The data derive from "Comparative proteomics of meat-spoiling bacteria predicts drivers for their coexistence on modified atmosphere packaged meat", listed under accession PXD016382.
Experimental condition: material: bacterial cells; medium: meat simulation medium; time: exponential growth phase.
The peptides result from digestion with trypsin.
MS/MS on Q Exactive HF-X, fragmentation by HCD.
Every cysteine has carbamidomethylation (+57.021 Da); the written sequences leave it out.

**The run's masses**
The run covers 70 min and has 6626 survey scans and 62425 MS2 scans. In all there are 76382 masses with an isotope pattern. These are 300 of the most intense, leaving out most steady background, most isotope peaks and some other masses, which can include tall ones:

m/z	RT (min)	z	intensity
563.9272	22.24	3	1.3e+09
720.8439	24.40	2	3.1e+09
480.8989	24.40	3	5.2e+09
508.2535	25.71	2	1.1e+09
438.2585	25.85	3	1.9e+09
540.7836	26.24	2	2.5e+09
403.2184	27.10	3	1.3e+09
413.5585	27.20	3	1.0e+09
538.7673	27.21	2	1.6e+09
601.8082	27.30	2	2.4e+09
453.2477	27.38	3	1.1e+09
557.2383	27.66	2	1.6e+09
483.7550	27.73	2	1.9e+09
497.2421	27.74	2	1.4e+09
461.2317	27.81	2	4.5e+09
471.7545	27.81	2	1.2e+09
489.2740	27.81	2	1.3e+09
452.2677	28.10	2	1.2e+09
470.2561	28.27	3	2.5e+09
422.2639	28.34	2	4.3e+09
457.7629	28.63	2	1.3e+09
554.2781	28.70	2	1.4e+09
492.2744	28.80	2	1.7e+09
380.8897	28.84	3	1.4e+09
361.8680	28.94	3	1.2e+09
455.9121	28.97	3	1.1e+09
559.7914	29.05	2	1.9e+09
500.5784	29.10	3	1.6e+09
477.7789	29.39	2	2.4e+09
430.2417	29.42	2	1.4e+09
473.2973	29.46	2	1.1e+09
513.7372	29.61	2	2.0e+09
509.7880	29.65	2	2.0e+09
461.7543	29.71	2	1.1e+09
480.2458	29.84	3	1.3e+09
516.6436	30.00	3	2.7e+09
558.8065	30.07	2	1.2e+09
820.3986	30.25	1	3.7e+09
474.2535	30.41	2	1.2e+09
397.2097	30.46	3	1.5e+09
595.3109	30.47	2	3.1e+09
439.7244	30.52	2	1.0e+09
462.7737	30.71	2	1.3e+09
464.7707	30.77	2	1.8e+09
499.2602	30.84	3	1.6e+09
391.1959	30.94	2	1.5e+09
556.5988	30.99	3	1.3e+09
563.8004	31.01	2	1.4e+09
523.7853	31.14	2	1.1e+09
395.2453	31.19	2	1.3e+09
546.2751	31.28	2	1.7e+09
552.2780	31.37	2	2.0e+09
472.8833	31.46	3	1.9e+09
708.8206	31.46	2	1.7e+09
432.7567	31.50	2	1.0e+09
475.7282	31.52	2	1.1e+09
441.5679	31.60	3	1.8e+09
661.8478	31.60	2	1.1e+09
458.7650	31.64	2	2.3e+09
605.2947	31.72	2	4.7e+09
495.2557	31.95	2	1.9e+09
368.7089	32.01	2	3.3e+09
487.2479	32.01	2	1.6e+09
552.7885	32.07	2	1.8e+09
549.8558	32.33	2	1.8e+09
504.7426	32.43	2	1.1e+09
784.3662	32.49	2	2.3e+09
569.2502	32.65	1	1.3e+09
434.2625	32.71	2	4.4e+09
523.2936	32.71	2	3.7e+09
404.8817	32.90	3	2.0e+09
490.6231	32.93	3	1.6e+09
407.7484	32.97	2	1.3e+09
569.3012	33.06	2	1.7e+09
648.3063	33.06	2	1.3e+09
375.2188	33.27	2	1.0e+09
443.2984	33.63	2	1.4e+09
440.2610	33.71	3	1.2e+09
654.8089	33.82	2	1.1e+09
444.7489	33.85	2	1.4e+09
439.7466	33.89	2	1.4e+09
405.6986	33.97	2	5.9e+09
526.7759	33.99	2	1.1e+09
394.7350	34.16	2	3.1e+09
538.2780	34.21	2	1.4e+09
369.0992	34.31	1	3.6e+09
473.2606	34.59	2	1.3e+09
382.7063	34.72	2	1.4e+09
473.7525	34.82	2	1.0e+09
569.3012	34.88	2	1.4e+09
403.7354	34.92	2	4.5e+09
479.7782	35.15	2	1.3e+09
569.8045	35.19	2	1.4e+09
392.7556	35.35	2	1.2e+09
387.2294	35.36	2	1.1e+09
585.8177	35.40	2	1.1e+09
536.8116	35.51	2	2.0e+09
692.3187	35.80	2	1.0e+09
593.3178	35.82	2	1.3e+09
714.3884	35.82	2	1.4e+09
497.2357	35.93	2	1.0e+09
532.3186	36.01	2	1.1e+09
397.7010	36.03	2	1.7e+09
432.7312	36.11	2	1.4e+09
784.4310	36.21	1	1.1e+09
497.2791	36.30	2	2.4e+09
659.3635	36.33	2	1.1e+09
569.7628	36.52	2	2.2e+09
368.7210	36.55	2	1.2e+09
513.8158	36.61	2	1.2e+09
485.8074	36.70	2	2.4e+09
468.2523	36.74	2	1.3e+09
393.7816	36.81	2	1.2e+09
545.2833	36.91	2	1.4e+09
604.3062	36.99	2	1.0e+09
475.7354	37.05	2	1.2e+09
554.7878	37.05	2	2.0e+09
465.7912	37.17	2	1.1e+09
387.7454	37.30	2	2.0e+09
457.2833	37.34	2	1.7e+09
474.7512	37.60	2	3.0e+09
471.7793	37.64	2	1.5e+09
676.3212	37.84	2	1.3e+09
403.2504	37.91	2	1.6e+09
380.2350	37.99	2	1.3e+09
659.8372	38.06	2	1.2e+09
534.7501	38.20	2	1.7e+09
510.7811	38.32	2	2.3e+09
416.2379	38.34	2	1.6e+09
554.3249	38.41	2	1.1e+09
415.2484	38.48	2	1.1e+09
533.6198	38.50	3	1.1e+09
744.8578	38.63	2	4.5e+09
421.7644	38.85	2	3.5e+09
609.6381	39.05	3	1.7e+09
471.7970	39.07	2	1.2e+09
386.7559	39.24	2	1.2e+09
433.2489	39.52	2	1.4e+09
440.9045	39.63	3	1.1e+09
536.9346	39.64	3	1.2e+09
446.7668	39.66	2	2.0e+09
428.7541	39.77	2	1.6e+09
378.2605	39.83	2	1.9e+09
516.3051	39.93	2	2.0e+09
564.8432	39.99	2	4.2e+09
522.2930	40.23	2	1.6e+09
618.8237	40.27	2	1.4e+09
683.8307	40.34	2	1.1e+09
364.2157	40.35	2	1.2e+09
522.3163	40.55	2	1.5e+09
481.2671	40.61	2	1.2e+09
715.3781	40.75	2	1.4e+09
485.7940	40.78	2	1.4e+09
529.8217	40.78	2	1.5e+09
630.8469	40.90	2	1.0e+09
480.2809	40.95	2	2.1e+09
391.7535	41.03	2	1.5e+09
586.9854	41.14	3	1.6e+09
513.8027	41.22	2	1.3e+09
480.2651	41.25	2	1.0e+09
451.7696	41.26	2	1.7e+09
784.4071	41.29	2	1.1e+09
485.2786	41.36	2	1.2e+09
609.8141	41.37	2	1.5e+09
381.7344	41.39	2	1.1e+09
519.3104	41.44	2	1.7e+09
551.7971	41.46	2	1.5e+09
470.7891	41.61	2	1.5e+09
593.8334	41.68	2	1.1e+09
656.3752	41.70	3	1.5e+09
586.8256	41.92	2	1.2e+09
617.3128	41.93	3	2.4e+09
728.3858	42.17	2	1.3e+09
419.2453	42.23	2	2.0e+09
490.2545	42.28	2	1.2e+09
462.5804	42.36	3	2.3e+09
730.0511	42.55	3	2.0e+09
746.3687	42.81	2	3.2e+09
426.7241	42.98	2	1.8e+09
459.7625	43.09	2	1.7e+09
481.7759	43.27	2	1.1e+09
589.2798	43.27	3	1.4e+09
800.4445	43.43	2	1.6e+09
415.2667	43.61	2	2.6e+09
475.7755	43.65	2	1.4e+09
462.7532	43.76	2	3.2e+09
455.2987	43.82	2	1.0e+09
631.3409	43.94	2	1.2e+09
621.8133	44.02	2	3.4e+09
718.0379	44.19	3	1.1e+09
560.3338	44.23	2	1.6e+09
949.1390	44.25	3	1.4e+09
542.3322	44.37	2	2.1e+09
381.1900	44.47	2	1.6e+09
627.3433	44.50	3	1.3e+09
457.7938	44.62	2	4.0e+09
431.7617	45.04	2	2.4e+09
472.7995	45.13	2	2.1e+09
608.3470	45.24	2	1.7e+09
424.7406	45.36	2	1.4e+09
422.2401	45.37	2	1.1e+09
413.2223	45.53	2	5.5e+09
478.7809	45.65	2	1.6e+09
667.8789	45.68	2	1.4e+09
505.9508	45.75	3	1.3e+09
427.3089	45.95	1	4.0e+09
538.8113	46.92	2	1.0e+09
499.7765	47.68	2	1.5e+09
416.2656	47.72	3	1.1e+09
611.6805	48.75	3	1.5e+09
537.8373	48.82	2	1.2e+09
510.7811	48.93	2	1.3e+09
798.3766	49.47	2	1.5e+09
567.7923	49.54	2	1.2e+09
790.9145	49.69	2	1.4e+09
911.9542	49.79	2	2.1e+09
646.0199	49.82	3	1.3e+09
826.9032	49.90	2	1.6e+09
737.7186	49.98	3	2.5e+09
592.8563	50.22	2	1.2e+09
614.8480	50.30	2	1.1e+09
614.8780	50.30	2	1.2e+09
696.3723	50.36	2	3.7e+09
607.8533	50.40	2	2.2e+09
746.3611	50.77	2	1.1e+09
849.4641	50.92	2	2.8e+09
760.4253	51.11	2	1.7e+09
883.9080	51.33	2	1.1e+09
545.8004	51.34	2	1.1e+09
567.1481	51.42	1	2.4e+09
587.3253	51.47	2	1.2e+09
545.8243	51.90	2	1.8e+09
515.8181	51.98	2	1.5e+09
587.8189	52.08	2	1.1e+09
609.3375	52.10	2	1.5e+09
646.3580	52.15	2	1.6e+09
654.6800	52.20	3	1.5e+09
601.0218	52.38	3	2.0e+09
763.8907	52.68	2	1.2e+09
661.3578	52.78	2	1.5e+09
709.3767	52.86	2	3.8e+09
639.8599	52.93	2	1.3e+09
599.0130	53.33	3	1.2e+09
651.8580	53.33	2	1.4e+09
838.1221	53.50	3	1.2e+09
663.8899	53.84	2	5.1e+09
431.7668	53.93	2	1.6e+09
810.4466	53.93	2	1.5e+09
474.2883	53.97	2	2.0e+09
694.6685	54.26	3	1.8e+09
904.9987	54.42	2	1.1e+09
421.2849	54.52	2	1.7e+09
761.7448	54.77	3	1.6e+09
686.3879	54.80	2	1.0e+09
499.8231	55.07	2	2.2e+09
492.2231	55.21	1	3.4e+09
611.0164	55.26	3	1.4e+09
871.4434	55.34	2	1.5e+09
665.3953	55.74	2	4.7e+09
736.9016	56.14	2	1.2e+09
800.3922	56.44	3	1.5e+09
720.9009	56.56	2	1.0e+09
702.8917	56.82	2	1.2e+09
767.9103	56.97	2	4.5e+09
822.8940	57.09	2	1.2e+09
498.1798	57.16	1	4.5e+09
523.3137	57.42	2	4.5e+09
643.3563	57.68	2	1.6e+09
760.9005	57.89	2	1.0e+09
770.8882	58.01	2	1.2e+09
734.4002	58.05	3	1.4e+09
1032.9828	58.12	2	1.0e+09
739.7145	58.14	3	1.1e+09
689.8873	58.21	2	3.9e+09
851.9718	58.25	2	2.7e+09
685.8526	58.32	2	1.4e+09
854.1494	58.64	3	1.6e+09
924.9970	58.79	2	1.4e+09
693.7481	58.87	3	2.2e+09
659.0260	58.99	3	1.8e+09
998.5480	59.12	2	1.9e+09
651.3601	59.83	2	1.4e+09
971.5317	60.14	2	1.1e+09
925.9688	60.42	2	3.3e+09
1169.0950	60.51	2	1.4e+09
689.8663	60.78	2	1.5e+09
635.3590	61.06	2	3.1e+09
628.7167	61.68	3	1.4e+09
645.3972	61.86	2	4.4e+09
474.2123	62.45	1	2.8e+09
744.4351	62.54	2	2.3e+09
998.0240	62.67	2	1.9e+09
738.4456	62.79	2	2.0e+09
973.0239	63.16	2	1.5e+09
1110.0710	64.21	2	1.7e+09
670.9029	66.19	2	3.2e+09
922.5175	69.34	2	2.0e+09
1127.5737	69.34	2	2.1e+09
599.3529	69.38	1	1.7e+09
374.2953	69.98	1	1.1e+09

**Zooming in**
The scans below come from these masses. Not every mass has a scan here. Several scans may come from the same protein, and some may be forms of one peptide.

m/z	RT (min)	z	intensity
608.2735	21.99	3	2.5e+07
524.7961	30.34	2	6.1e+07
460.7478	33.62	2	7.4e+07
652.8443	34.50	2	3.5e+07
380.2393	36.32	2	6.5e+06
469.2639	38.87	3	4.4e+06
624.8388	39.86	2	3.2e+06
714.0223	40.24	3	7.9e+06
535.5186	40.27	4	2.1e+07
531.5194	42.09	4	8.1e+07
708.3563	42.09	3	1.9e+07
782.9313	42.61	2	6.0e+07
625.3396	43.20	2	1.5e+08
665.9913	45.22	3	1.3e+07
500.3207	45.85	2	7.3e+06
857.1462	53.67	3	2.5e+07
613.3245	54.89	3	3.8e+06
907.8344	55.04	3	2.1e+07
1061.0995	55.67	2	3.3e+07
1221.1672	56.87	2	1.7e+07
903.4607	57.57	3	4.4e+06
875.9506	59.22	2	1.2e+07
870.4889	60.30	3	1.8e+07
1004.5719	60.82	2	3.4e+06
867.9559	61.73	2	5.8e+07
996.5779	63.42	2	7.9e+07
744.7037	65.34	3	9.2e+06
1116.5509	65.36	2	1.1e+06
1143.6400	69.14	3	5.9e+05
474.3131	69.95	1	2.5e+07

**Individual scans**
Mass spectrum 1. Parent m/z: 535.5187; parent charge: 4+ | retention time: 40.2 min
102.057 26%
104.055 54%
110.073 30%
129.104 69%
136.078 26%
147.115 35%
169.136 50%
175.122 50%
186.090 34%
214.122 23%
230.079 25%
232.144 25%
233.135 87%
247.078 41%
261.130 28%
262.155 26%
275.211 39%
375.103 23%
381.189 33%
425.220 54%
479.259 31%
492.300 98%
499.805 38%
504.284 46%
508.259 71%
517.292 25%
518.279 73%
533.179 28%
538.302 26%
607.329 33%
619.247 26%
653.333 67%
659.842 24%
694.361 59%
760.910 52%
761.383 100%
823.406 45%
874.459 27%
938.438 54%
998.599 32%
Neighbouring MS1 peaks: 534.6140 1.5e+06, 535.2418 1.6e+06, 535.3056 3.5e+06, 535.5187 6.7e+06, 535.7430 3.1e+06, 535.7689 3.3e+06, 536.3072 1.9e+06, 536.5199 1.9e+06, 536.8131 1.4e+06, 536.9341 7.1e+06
Peak identities: {"a2": 233.135, "y1-H2O": 129.104, "imm. M": 104.055, "y14(2+)": 760.910, "y5": 504.284, "y2": 275.211, "y1": 147.115, "y7(2+)": 381.189, "imm. H": 110.073, "b2": 261.130, "y8": 874.459, "imm. E": 102.057, "b5": 619.247, "int(GGD)": 230.079}
Matches: {"M[+15.9949]LNDEPVEAHILPCGGDKK": "probable, 90%"}

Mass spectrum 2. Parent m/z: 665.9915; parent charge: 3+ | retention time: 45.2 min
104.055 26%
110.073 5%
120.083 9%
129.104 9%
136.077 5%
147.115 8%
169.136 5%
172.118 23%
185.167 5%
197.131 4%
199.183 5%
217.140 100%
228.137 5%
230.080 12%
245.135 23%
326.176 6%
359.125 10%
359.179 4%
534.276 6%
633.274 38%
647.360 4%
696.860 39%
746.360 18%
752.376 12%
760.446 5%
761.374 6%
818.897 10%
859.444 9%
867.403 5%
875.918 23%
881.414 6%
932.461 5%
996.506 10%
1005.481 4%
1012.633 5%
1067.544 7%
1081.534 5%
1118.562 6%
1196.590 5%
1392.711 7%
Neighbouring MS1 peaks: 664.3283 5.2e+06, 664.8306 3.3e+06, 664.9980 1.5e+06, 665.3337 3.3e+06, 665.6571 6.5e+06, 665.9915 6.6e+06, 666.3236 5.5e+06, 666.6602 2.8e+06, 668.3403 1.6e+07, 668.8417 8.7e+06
Peak identities: {"a2": 217.140, "y13(2+)": 696.860, "y6": 633.274, "imm. M": 104.055, "y16(2+)": 875.918, "b2": 245.135, "y7": 746.360, "int(ND)": 230.080, "y14-H2O(2+)": 752.376, "y9": 996.506, "y15(2+)": 818.897, "int(NDE)": 359.125, "y1-H2O": 129.104, "y8": 859.444, "y1": 147.115, "y10": 1067.544, "y13": 1392.711, "int(EPV)": 326.176, "y14(2+)": 761.374, "y10(2+)": 534.276, "imm. H": 110.073, "int(LN)": 228.137, "y11": 1196.590, "int(PV-CO)": 169.136, "y17(2+)": 932.461, "b3": 359.179, "int(PV)": 197.131, "int(PVEAHI)": 647.360}
Matches: {"MLNDEPVEAHILPCGGDK as its M+1 isotope": "secure, 99%"}

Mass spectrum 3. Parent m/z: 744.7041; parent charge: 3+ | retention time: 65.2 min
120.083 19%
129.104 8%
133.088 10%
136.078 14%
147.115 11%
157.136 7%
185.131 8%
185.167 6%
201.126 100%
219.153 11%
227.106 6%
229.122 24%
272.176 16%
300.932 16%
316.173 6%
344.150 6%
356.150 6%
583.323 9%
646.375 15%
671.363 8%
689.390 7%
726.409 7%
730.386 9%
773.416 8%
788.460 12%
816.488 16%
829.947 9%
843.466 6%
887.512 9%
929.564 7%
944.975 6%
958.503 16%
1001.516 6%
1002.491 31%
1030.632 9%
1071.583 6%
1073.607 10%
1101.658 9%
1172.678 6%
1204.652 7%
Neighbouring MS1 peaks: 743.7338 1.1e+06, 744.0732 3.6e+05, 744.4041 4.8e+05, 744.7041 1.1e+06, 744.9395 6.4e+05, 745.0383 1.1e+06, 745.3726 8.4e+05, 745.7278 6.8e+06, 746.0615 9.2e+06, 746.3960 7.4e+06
Peak identities: {"a2": 201.126, "y17(2+)": 1002.491, "b2": 229.122, "imm. F": 120.083, "y7": 788.460, "y1": 147.115, "y9": 1073.607, "y14(2+)": 829.947, "y13(2+)": 773.416, "y1-H2O": 129.104, "y11(2+)": 671.363, "y6": 689.390, "y10": 1204.652, "y16(2+)": 944.975, "b3": 344.150}
Matches: {"DLDDDLGFHMWVVSDNLLK": "secure, 99%"}

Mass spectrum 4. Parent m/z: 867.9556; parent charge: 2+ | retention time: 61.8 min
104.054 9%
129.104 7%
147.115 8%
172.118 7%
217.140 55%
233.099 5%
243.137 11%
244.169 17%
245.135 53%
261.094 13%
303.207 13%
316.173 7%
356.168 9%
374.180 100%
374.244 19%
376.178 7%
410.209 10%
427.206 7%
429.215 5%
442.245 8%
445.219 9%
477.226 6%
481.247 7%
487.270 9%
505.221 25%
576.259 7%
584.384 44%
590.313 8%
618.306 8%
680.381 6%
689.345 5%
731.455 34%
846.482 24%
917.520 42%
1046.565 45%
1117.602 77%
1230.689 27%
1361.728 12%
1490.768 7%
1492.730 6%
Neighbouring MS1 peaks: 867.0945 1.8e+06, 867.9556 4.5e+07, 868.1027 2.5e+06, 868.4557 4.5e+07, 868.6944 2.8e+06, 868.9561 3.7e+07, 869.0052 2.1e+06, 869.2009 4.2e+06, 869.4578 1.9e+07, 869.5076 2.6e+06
Peak identities: {"b3": 374.180, "y11": 1117.602, "a2": 217.140, "b2": 245.135, "y10": 1046.565, "y6": 584.384, "y9": 917.520, "y7": 731.455, "y12": 1230.689, "b4": 505.221, "y8": 846.482, "y4": 374.244, "y3": 303.207, "int(EM)": 261.094, "y13": 1361.728, "int(LE)": 243.137, "int(EMLA)": 445.219, "imm. M": 104.054, "b3-H2O": 356.168, "a5": 590.313, "y1": 147.115, "b5": 618.306, "y1-H2O": 129.104, "y14": 1490.768, "int(MLA)": 316.173, "a4": 477.226, "b6": 689.345, "int(EM-CO)": 233.099}
Matches: {"MLEMLAEADFPIAGVK": "secure, 99%"}

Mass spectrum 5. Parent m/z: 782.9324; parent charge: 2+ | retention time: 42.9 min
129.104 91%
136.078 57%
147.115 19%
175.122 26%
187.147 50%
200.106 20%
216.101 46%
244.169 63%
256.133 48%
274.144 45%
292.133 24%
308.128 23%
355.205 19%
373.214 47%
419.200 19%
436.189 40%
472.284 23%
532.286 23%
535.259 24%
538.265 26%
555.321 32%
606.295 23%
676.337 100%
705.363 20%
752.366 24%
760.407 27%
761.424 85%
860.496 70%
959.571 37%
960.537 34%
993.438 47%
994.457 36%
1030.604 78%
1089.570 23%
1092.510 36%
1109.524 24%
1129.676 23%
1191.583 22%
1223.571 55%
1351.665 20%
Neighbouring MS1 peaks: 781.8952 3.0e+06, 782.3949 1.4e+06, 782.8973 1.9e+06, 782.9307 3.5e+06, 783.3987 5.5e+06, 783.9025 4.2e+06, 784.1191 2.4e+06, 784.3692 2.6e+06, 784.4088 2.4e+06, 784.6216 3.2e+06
Peak identities: {"y1-H2O": 129.104, "y9": 761.424, "y12": 1030.604, "y10": 860.496, "imm. Y": 136.078, "b4": 436.189, "y11": 959.571, "b5": 535.259, "b3": 308.128, "y13": 1129.676, "b6": 606.295, "b7": 705.363, "y1": 147.115}
Matches: {"SGYQVAVVGATGAVGTK": "probable, 90%"}

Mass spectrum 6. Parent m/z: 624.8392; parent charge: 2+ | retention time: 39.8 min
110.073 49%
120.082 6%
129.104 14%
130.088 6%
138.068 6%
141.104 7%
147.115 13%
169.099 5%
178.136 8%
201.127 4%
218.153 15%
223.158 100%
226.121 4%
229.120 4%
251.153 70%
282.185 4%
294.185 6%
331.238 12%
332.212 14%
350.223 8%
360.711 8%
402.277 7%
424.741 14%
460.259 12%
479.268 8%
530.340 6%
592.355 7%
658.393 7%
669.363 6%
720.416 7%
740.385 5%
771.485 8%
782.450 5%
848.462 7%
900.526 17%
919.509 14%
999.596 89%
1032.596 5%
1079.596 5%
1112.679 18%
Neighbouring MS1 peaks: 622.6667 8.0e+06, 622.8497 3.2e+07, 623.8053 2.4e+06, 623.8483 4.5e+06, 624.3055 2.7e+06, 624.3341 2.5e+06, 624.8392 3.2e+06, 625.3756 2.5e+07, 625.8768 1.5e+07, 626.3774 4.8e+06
Peak identities: {"y2": 218.153, "y1": 147.115, "y1-NH3": 130.088, "y2-NH3": 201.127}
Matches: {"KELETAMLDAK": "uncertain, 60%"}

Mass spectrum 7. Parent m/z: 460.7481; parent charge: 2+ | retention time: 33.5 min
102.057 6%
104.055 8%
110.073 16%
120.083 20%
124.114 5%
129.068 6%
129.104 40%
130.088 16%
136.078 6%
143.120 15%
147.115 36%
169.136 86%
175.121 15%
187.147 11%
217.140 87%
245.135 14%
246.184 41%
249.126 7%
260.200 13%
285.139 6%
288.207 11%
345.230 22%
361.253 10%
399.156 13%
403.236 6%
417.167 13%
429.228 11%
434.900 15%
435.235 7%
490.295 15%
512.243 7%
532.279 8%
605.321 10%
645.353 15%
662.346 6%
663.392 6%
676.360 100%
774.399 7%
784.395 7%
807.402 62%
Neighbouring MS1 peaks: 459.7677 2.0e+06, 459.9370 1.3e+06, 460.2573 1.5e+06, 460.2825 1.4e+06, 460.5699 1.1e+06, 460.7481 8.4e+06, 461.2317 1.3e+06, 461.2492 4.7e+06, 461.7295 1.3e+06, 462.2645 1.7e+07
Peak identities: {"y6": 676.360, "a2": 217.140, "y7": 807.402, "y1-H2O": 129.104, "y1": 147.115, "y1-NH3": 130.088, "y4": 490.295, "b2": 245.135, "int(ADET)": 417.167, "y2": 260.200, "y3": 361.253, "y5": 605.321, "imm. M": 104.055, "imm. E": 102.057}
Matches: {"IMADETIK": "secure, 99%"}

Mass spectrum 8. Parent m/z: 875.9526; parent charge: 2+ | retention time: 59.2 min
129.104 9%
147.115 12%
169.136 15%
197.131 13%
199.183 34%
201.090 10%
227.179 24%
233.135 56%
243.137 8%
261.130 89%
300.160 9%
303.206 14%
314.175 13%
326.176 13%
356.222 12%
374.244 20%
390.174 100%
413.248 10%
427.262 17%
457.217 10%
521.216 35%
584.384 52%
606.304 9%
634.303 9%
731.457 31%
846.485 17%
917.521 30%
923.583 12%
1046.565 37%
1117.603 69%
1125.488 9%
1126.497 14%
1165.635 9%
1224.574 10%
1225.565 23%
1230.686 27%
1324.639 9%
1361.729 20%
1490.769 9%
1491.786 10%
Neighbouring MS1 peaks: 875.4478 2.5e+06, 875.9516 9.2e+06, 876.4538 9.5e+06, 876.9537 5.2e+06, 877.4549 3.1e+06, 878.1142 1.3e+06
Against scan 4, this peptide measures about 15.99 Da heavier. Recurring here: scan 4's y7, y8, y9, y10, y11, y12, y13 and y14. Moved by the same mass: scan 4's b2 to 261.130, b3 to 390.174, b4 to 521.216, b5 to 634.303.
Peak identities: {"b3": 390.174, "b2": 261.130, "y11": 1117.603, "a2": 233.135, "y6": 584.384, "y10": 1046.565, "b4": 521.216, "y7": 731.457, "y9": 917.521, "y12": 1230.686, "y4": 374.244, "y13": 1361.729, "y8": 846.485, "y3": 303.206, "b3-CH4SO": 326.176, "int(LAE)": 314.175, "b2-CH4SO": 197.131, "y1": 147.115, "b4-CH4SO": 457.217, "int(AE)": 201.090, "y14": 1490.769, "y1-H2O": 129.104, "b5": 634.303, "a5": 606.304, "int(LE)": 243.137}
Matches: {"M[+15.9949]LEMLAEADFPIAGVK": "secure, 99%"}

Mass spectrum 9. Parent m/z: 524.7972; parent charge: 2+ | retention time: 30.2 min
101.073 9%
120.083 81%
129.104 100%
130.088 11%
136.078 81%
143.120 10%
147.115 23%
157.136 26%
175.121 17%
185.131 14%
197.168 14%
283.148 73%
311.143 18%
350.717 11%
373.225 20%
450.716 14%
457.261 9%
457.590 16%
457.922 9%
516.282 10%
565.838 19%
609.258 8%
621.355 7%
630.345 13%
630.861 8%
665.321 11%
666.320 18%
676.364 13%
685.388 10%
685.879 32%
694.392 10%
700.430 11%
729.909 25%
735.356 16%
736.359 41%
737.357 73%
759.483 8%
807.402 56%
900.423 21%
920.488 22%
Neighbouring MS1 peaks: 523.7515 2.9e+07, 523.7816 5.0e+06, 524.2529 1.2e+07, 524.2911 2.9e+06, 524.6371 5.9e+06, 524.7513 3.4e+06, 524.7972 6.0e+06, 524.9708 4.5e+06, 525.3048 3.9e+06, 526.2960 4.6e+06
Relative to scan 7, the neutral mass is about 128.10 Da heavier. The peaks in common include that scan's y1, y6 and y7.
Peak identities: {"y1-H2O": 129.104, "y7": 807.402, "y1": 147.115, "y8": 920.488, "y6": 676.364, "y1-NH3": 130.088, "precursor-NH3(2+)": 516.282}
Matches: {"KIMADETIK": "secure, 99%"}

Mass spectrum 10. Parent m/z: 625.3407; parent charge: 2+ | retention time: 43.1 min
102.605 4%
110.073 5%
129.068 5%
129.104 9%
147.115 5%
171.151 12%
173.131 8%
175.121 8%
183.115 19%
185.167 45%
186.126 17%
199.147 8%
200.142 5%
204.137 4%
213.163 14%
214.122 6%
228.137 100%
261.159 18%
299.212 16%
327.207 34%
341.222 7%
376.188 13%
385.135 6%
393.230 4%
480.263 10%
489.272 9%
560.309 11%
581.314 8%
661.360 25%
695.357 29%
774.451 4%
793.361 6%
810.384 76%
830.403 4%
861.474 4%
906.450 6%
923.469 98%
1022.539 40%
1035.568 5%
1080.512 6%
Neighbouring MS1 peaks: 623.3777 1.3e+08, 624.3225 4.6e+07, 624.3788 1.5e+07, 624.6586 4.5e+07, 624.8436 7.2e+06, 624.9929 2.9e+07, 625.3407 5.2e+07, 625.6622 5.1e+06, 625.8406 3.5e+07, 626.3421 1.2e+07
Peak identities: {"b3": 228.137, "y8": 923.469, "y7": 810.384, "int(VI-CO)": 185.167, "y9": 1022.539, "b4": 327.207, "y6": 695.357, "a4": 299.212, "int(VI)": 213.163, "int(VV-CO)": 171.151, "y4": 480.263, "y1": 175.121, "y5": 581.314, "int(VV)": 199.147, "y8-NH3": 906.450, "y7-NH3": 793.361, "a3": 200.142, "b2": 129.068, "y3": 393.230}
Matches: {"GAVVIDNTSAFR": "secure, 99%"}

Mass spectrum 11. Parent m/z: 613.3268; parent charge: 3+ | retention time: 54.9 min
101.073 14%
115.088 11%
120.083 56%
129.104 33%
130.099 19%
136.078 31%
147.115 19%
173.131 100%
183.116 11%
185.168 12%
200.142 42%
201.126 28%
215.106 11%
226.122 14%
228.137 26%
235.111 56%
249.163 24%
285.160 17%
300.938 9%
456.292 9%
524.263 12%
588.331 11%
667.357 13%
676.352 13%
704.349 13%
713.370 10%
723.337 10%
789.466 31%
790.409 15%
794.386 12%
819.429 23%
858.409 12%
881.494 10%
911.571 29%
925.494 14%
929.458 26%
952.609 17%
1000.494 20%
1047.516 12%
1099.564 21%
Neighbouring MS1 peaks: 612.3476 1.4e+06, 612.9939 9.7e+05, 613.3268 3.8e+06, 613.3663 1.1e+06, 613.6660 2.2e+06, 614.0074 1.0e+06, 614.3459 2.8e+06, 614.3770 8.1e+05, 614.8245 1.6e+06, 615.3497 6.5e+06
Peak identities: {"a2": 173.131, "y1-H2O": 129.104, "imm. Y": 136.078, "b2": 201.126, "y13(2+)": 819.429, "b9": 1099.564, "y1": 147.115, "y7": 925.494, "imm. Q": 101.073, "y9(2+)": 588.331, "b2-H2O": 183.116}
Matches: {"TVGYIEHIWSIYQTK": "probable, 90%"}

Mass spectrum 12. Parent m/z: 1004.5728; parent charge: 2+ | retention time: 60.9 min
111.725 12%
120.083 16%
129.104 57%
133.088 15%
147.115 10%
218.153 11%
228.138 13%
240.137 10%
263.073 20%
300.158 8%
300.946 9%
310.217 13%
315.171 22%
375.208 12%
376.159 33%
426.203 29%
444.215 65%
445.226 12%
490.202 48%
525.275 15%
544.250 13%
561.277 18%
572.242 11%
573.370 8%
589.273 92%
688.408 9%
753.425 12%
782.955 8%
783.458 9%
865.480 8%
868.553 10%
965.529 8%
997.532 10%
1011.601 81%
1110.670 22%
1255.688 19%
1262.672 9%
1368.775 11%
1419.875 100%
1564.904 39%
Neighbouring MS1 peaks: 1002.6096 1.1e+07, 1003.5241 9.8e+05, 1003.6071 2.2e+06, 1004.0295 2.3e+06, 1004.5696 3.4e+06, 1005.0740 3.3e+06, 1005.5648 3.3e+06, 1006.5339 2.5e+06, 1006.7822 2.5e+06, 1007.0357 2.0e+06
Peak identities: {"y13": 1419.875, "b5": 589.273, "y9": 1011.601, "y1-H2O": 129.104, "b4": 490.202, "b3": 376.159, "b4-CH4SO": 426.203, "y10": 1110.670, "b2": 263.073, "a5": 561.277, "b5-CH4SO": 525.275, "int(LN)": 228.138, "int(VPL)": 310.217, "b5-NH3": 572.242, "y1": 147.115, "y5": 573.370}
Matches: {"M[+15.9949]DLNVPLVVPQVNELALK": "probable, 90%"}

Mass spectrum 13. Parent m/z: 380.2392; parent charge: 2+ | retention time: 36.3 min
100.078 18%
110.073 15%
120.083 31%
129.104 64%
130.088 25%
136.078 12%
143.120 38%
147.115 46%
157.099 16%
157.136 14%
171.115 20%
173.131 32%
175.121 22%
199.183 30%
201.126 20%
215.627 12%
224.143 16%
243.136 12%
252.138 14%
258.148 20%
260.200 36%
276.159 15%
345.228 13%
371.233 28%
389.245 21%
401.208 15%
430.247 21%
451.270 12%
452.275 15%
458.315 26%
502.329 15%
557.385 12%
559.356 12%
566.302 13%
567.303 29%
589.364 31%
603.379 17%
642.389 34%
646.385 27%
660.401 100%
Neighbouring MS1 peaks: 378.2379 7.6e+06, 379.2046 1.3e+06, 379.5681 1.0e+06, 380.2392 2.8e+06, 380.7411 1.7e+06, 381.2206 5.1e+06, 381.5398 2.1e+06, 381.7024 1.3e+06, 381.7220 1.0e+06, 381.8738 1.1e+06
Peak identities: {"b6-NH3": 567.303, "y4": 458.315, "y1": 175.121, "y3": 345.228, "y5": 557.385}
Matches: {"NSVLLGR as its M+1 isotope": "favoured, 70%", "VGTIEIK": "outside chance, 5%"}

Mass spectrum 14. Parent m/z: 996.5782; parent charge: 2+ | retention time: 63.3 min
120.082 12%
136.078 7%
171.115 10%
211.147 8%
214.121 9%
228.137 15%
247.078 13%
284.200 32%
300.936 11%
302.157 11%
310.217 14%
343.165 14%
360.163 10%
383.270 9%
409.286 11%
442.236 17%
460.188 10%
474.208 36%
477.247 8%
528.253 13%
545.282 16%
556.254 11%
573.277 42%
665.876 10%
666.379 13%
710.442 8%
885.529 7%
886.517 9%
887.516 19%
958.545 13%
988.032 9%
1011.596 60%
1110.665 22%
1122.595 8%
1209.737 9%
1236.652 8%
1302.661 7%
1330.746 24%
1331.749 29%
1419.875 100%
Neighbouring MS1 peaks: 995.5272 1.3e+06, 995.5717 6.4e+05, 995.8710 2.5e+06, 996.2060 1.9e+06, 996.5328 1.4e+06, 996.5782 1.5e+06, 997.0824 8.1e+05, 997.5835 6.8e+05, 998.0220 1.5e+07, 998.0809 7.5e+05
Against scan 12, the neutral mass is about 15.99 Da lighter. The peaks in common include that scan's y9, y10 and y13. Moved by the same mass: that scan's b2 to 247.078, b3 to 360.163, b4 to 474.208, b5 to 573.277.
Peak identities: {"y13": 1419.875, "y9": 1011.596, "b5": 573.277, "b4": 474.208, "y10": 1110.665, "int(DLNV)": 442.236, "a5": 545.282, "int(LN)": 228.137, "int(VPL)": 310.217, "int(DLN)": 343.165, "b2": 247.078, "b5-NH3": 556.254, "int(VPLV)": 409.286, "b3": 360.163, "y11": 1209.737, "int(NV)": 214.121, "int(PL)": 211.147, "y13(2+)": 710.442}
Matches: {"MDLNVPLVVPQVNELALK": "probable, 90%"}

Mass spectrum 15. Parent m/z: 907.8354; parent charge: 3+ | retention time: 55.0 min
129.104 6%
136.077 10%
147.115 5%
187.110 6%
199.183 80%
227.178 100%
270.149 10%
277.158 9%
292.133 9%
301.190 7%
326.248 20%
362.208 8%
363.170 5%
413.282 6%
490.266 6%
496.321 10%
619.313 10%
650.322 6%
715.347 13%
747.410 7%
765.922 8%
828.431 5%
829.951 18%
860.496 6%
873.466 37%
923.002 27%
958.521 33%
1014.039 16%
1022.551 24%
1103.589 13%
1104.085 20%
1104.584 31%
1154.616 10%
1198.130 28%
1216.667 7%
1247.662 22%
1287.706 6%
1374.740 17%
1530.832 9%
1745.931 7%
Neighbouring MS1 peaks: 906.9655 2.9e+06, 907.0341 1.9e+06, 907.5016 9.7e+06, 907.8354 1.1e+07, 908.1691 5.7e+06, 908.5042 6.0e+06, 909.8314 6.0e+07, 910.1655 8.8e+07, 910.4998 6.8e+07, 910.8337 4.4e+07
Peak identities: {"b2": 227.178, "a2": 199.183, "y17(2+)": 873.466, "y19(2+)": 958.521, "y21(2+)+i": 1104.584, "y23(2+)": 1198.130, "y18(2+)": 923.002, "y20(2+)": 1022.551, "y21(2+)": 1104.085, "b3": 326.248, "y16(2+)": 829.951, "y12": 1374.740, "y20-NH3(2+)": 1014.039, "y9": 1103.589, "y5": 619.313, "y22(2+)": 1154.616, "imm. Y": 136.077, "b5-H2O": 496.321, "int(YQ)": 292.133, "y14": 1530.832, "y3": 362.208, "y14(2+)": 765.922, "y17": 1745.931, "y10": 1216.667, "y6": 747.410, "y4": 490.266, "y11": 1287.706, "int(VS)": 187.110, "y1-H2O": 129.104, "y7": 860.496, "b4": 413.282, "y1": 147.115, "int(YQA)": 363.170}
Matches: {"IIVSTYQAVSGAGVSAINELKEQSQK as its M+1 isotope": "secure, 99%"}

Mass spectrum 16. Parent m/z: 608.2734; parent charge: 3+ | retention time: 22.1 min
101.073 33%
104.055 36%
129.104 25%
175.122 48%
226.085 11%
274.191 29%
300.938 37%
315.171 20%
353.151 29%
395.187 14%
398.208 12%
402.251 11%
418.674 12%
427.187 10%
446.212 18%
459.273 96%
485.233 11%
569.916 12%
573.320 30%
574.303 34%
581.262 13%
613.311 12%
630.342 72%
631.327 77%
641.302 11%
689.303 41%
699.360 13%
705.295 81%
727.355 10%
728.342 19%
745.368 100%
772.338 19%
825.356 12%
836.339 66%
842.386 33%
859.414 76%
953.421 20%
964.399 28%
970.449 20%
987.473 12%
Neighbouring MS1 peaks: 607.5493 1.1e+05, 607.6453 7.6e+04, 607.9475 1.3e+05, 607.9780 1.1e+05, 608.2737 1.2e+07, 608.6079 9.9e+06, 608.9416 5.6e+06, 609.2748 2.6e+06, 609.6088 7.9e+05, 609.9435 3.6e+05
Peak identities: no ion series assigned
Matches: none found

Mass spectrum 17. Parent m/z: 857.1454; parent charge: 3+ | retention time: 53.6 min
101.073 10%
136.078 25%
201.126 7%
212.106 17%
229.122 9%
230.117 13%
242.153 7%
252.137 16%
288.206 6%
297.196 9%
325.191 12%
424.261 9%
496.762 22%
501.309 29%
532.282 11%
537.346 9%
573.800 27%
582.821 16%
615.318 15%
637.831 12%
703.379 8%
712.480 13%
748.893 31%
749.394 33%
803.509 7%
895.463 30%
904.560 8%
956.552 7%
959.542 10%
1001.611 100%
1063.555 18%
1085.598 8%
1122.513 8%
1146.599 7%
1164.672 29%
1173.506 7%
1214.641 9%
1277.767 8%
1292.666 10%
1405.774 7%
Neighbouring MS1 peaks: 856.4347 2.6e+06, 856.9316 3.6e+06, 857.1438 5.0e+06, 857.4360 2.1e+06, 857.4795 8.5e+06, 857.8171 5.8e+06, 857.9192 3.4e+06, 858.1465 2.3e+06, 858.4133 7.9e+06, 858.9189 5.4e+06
Peak identities: {"y10": 1001.611, "b9": 895.463, "y11": 1164.672, "y10(2+)": 501.309, "imm. Y": 136.078, "b11": 1063.555, "int(TQ-H2O)": 212.106, "int(TQ)": 230.117, "b4": 325.191, "b13": 1292.666, "imm. Q": 101.073, "b5": 424.261, "a4": 297.196, "b6": 537.346, "y12": 1277.767, "y9": 904.560, "b12-H2O": 1146.599, "int(LQ)": 242.153, "y8": 803.509}
Matches: {"APGVVLQDDPATQLYPTALTSVGKK": "probable, 90%"}

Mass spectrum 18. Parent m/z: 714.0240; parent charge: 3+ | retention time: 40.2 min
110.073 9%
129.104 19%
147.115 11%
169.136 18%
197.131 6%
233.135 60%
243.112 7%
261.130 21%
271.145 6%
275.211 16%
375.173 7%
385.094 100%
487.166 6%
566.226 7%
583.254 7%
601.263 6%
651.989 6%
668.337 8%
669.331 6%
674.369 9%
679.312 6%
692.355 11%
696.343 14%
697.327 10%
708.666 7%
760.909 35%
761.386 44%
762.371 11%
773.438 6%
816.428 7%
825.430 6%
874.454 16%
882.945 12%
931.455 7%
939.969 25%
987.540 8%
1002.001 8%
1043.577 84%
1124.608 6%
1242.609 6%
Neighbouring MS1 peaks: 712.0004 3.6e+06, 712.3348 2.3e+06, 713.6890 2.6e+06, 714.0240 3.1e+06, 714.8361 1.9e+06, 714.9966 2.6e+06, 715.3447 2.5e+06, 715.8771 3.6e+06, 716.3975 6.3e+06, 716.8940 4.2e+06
Peak identities: {"a2": 233.135, "y14(2+)": 760.909, "y17(2+)": 939.969, "b2": 261.130, "y1-H2O": 129.104, "y8": 874.454, "y2": 275.211, "y16(2+)": 882.945, "y1": 147.115, "precursor-CH4SO(3+)": 692.355, "imm. H": 110.073, "y9": 987.540, "b3": 375.173, "y17-NH3(2+)": 931.455, "y15-H2O(2+)": 816.428, "int(PCGGD)": 487.166, "b2-CH4SO": 197.131, "y15(2+)": 825.430, "y10": 1124.608}
Matches: {"M[+15.9949]LNDEPVEAHILPCGGDKK as its M+1 isotope": "secure, 99%"}

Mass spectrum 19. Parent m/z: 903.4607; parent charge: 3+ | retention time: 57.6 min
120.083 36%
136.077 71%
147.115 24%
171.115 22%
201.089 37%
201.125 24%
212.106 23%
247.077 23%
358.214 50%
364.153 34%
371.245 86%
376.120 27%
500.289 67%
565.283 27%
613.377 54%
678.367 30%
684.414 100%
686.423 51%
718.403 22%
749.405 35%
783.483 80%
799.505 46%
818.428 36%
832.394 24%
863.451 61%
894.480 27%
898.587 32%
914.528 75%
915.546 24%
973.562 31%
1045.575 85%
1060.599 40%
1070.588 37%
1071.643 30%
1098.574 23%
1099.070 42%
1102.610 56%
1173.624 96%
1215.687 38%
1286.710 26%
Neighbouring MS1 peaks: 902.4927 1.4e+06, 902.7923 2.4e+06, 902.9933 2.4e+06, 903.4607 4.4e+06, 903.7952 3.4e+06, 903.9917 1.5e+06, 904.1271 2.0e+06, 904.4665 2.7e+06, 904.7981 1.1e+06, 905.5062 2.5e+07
Peak identities: {"y6": 684.414, "y10": 1173.624, "y3": 371.245, "y9": 1045.575, "y7": 783.483, "y8": 914.528, "y4": 500.289, "b8": 863.451, "y5": 613.377, "b7": 749.405, "b6": 678.367, "b5": 565.283, "y11": 1286.710, "int(NP)": 212.106, "int(GI)": 171.115}
Matches: {"EHQGIIANPNCSTIQMMVALEPVR": "secure, 99%"}

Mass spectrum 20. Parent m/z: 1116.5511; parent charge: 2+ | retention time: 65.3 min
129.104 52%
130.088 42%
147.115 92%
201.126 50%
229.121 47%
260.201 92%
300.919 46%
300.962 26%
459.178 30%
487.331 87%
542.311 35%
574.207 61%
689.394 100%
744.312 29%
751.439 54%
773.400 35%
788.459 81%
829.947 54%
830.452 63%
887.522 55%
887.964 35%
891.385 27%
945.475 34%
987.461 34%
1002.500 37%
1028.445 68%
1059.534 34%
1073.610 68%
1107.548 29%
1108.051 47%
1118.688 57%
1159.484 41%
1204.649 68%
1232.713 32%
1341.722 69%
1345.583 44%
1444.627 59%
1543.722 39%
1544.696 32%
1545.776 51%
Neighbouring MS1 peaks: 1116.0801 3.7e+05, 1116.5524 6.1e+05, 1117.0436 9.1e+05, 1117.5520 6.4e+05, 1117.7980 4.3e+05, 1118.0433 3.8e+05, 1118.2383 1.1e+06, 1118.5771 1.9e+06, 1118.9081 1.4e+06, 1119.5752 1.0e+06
Same neutral mass as scan 3, in a different charge state and at about the same time. The peaks in common include scan 3's y1, y6, y7, y9, y10, y13(2+), y14(2+) and y17(2+).
Peak identities: {"y6": 689.394, "y2": 260.201, "y1": 147.115, "y4": 487.331, "y7": 788.459, "y11": 1341.722, "b9": 1028.445, "y9": 1073.610, "y10": 1204.649, "y14(2+)+i": 830.452, "b5": 574.207, "b12": 1444.627, "y8": 887.522, "y14(2+)": 829.947, "y1-H2O": 129.104, "a2": 201.126, "precursor-NH3(2+)": 1108.051, "b2": 229.121, "b11": 1345.583, "y1-NH3": 130.088, "b10": 1159.484, "b13": 1543.722, "y17(2+)": 1002.500, "y13(2+)": 773.400, "b4": 459.178, "b7": 744.312, "precursor-H2O(2+)": 1107.548, "b8": 891.385}
Matches: {"DLDDDLGFHMWVVSDNLLK": "secure, 99%"}

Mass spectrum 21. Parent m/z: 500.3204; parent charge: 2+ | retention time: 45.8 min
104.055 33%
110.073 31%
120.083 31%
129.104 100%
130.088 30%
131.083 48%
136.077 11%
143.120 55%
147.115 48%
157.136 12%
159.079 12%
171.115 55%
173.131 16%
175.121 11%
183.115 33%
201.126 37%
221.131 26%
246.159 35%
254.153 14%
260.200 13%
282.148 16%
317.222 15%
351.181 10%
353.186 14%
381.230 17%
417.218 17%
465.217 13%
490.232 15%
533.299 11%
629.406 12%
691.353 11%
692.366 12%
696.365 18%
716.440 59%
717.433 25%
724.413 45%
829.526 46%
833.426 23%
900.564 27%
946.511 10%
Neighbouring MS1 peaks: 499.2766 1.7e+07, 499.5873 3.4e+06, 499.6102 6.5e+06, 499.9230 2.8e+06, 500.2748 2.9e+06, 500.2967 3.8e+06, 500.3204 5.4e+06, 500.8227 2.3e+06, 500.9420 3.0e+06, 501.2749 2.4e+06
Peak identities: {"y1-H2O": 129.104, "y6": 716.440, "a2": 143.120, "b2": 171.115, "y1": 147.115, "y7": 829.526, "y1-NH3": 130.088, "y8": 900.564, "y2": 260.200, "y5": 629.406}
Matches: {"VALSQLQLK": "secure, 99%"}

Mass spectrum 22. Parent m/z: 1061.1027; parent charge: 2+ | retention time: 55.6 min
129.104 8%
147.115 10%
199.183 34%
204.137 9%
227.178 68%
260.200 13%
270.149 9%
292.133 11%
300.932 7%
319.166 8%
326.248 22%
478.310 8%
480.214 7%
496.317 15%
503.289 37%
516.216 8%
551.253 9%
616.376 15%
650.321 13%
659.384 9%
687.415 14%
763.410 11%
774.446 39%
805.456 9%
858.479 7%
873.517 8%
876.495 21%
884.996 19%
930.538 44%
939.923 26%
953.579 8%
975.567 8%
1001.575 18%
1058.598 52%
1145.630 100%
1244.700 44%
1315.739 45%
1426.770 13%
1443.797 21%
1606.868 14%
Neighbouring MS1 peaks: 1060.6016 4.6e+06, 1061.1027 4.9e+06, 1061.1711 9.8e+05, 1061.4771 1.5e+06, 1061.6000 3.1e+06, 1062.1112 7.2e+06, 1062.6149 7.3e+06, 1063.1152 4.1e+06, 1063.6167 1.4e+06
Peak identities: {"y12": 1145.630, "b2": 227.178, "y11": 1058.598, "y14": 1315.739, "y9": 930.538, "y13": 1244.700, "y7": 774.446, "y4": 503.289, "a2": 199.183, "b3": 326.248, "y15": 1443.797, "b8": 876.495, "y10": 1001.575, "b5-H2O": 496.317, "y5": 616.376, "y16": 1606.868, "y6": 687.415, "y2": 260.200, "y15-NH3": 1426.770, "int(YQ)": 292.133, "y1": 147.115, "b6-H2O": 659.384, "b7": 805.456, "y1-H2O": 129.104, "y8": 873.517, "b9": 975.567, "b8-H2O": 858.479, "int(STYQ)": 480.214}
Matches: {"IIVSTYQAVSGAGVSAINELK as its M+1 isotope": "secure, 99%"}

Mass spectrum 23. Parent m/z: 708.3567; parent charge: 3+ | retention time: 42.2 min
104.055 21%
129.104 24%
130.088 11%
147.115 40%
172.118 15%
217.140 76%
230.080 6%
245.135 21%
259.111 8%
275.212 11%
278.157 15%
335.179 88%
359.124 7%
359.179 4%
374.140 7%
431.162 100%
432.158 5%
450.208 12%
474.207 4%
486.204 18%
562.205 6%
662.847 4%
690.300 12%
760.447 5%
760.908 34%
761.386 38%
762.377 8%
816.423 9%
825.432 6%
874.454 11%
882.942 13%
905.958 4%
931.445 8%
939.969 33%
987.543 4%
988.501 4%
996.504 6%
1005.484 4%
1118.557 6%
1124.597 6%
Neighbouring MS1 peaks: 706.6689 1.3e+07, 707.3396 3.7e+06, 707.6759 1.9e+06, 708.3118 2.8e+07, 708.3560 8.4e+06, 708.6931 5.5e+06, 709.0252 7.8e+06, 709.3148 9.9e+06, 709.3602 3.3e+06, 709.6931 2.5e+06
Compared with scan 1, this peptide measures about 16.00 Da lighter. Recurring here: scan 1's y1, y2, y8 and y14(2+). Shifted by that mass: that scan's b2 to 245.135.
Peak identities: {"a2": 217.140, "y1": 147.115, "y14(2+)": 760.908, "y17(2+)": 939.969, "y1-H2O": 129.104, "imm. M": 104.055, "b2": 245.135, "y16(2+)": 882.942, "y8": 874.454, "y1-NH3": 130.088, "y2": 275.212, "y15-H2O(2+)": 816.423, "y17-NH3(2+)": 931.445, "int(NDE)": 359.124, "y15(2+)": 825.432, "y10": 1124.597, "int(ND)": 230.080, "y18(2+)": 996.504, "y9": 987.543, "y12(2+)": 662.847, "b3": 359.179, "b4": 474.207}
Matches: {"MLNDEPVEAHILPCGGDKK": "secure, 99%"}

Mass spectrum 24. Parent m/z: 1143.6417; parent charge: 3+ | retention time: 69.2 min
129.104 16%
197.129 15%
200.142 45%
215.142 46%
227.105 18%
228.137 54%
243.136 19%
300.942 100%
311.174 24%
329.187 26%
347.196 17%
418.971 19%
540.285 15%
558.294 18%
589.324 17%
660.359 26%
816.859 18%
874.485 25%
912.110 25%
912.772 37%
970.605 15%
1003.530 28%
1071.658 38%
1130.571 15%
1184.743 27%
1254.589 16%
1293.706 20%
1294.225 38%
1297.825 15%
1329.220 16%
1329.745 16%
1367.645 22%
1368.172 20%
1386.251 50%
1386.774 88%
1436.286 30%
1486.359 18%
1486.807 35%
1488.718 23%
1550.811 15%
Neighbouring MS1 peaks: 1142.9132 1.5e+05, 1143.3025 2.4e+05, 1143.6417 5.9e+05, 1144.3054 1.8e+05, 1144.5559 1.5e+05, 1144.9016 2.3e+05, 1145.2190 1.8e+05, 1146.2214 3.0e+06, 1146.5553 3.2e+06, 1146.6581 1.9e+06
Peak identities: {"b2": 228.137, "y24(2+)": 1386.251, "a2": 200.142, "y9": 1071.658, "y10": 1184.743, "b3": 329.187, "b3-H2O": 311.174, "y22(2+)": 1293.706, "b5": 558.294, "y23(2+)": 1329.220, "y11": 1297.825, "y8": 970.605, "b5-H2O": 540.285}
Matches: {"NLTQTVNANDNELFIADKELITTLNLQILR as its M+1 isotope": "uncertain, 55%", "NLTQTVN[+0.9840]ANDNELFIADKELITTLNLQILR": "outside chance, 15%", "NLTQTVNANDN[+0.9840]ELFIADKELITTLNLQILR": "outside chance, 10%", "NLTQTVNAN[+0.9840]DNELFIADKELITTLNLQILR": "outside chance, 10%"}

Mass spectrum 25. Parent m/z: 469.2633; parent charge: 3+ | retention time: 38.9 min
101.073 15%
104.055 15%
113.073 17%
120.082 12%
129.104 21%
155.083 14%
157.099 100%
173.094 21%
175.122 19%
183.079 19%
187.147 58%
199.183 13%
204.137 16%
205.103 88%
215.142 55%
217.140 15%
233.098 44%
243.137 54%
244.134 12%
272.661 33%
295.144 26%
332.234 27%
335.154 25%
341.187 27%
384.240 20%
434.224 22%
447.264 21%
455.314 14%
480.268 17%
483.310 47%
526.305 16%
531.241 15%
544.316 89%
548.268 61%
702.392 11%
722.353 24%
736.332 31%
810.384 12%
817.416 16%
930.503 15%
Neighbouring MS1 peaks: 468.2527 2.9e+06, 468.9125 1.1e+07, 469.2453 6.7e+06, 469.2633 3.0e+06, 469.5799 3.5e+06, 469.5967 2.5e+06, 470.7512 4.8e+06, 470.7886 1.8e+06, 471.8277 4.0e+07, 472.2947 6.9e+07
Against scan 10, this peptide measures about 156.10 Da heavier. The peaks in common include scan 10's y1 and y7. Shifted by that mass: that scan's b3 to 384.240 (b4 here), b4 to 483.310 (b5 here).
Peak identities: {"b5": 483.310, "b4": 384.240, "y1": 175.122, "y7": 810.384, "imm. F": 120.082}
Matches: {"RGAVVIDNTSAFR": "probable, 90%"}

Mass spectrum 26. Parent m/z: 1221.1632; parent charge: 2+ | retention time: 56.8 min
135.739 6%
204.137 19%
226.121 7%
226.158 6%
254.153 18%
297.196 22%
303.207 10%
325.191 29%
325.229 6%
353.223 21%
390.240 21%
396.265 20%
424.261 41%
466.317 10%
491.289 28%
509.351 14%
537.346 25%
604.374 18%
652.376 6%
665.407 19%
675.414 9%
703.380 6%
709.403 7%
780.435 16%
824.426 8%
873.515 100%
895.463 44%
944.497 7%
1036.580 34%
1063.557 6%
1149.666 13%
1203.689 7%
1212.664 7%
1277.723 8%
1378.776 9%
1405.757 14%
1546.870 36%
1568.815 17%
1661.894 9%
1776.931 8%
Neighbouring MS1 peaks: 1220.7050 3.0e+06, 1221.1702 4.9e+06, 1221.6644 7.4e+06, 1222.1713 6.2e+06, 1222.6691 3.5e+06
Against scan 17, the neutral mass is about 128.10 Da lighter. Shared peaks include that scan's b4, b5, b6, b9 and b11. Moved by the same mass: scan 17's y8 to 675.414 (y7 here), y10 to 873.515 (y9 here), y11 to 1036.580 (y10 here), y12 to 1149.666 (y11 here).
Peak identities: {"y9": 873.515, "b9": 895.463, "b5": 424.261, "y15": 1546.870, "y10": 1036.580, "b4": 325.191, "y5": 491.289, "b6": 537.346, "a4": 297.196, "int(PGVV)": 353.223, "y4": 390.240, "a5": 396.265, "b7": 665.407, "y2": 204.137, "int(PGV)": 254.153, "y6": 604.374, "b15": 1568.815, "b8": 780.435, "b14": 1405.757, "a6": 509.351, "y11": 1149.666, "y3": 303.207, "y13": 1378.776, "y16": 1661.894, "y7": 675.414, "y17": 1776.931, "y12": 1277.723, "b3": 226.121, "b11": 1063.557}
Matches: {"APGVVLQDDPATQLYPTALTSVGK": "secure, 98%"}

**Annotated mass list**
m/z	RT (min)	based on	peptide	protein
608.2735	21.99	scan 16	unassigned	-
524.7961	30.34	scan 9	KIMADETIK	asd
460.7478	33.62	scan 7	IMADETIK	asd
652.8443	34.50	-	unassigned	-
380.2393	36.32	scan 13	NSVLLGR as its M+1 isotope (uncertain)	Uncharacterized protein (A0AAW9JVE4), if the peptide is right
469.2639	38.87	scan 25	RGAVVIDNTSAFR	asd
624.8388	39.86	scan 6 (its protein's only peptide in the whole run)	KELETAMLDAK (uncertain)	prsA, if the peptide is right (rests on one peptide)
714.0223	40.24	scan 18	M[+15.9949]LNDEPVEAHILPCGGDKK as its M+1 isotope	asd
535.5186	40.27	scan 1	M[+15.9949]LNDEPVEAHILPCGGDKK	asd
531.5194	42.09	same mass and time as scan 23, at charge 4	MLNDEPVEAHILPCGGDKK	asd
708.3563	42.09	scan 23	MLNDEPVEAHILPCGGDKK	asd
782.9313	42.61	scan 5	SGYQVAVVGATGAVGTK	asd
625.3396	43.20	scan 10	GAVVIDNTSAFR	asd
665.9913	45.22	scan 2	MLNDEPVEAHILPCGGDK as its M+1 isotope	asd
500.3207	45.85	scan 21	VALSQLQLK	Uncharacterized protein (A0AAW9JVE4)
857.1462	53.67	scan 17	APGVVLQDDPATQLYPTALTSVGKK	asd
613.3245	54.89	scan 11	TVGYIEHIWSIYQTK	Uncharacterized protein (A0AAW9JVE4)
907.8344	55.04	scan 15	IIVSTYQAVSGAGVSAINELKEQSQK as its M+1 isotope	asd
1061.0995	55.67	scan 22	IIVSTYQAVSGAGVSAINELK as its M+1 isotope	asd
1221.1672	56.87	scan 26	APGVVLQDDPATQLYPTALTSVGK	asd
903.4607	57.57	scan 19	EHQGIIANPNCSTIQMMVALEPVR	asd
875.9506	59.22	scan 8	M[+15.9949]LEMLAEADFPIAGVK	asd
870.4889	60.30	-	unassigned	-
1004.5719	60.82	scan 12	M[+15.9949]DLNVPLVVPQVNELALK	asd
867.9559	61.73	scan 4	MLEMLAEADFPIAGVK	asd
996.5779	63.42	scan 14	MDLNVPLVVPQVNELALK	asd
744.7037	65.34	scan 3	DLDDDLGFHMWVVSDNLLK	asd
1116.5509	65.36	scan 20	DLDDDLGFHMWVVSDNLLK	asd
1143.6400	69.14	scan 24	NLTQTVNANDNELFIADKELITTLNLQILR as its M+1 isotope (uncertain)	Uncharacterized protein (A0AAW9JVE4)
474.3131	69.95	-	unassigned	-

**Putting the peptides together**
- Scans 1, 2, 3, 4, 5, 7, 8, 9, 10, 12, 14, 15, 17, 18, 19, 20, 22, 23, 25 and 26: 15 peptides of Aspartate-semialdehyde dehydrogenase (asd, A0AAW9JXM8). These scans cover residues 2-34, 88-142, 150-194, 227-235, 274-298 and 308-326 of its 349 residues.
- Scans 11, 21 and 24: 3 peptides of Uncharacterized protein (RAK27_02935, A0AAW9JVE4). These scans cover residues 198-206, 244-273 and 452-466 of its 558 residues. Scan 13 may belong here too.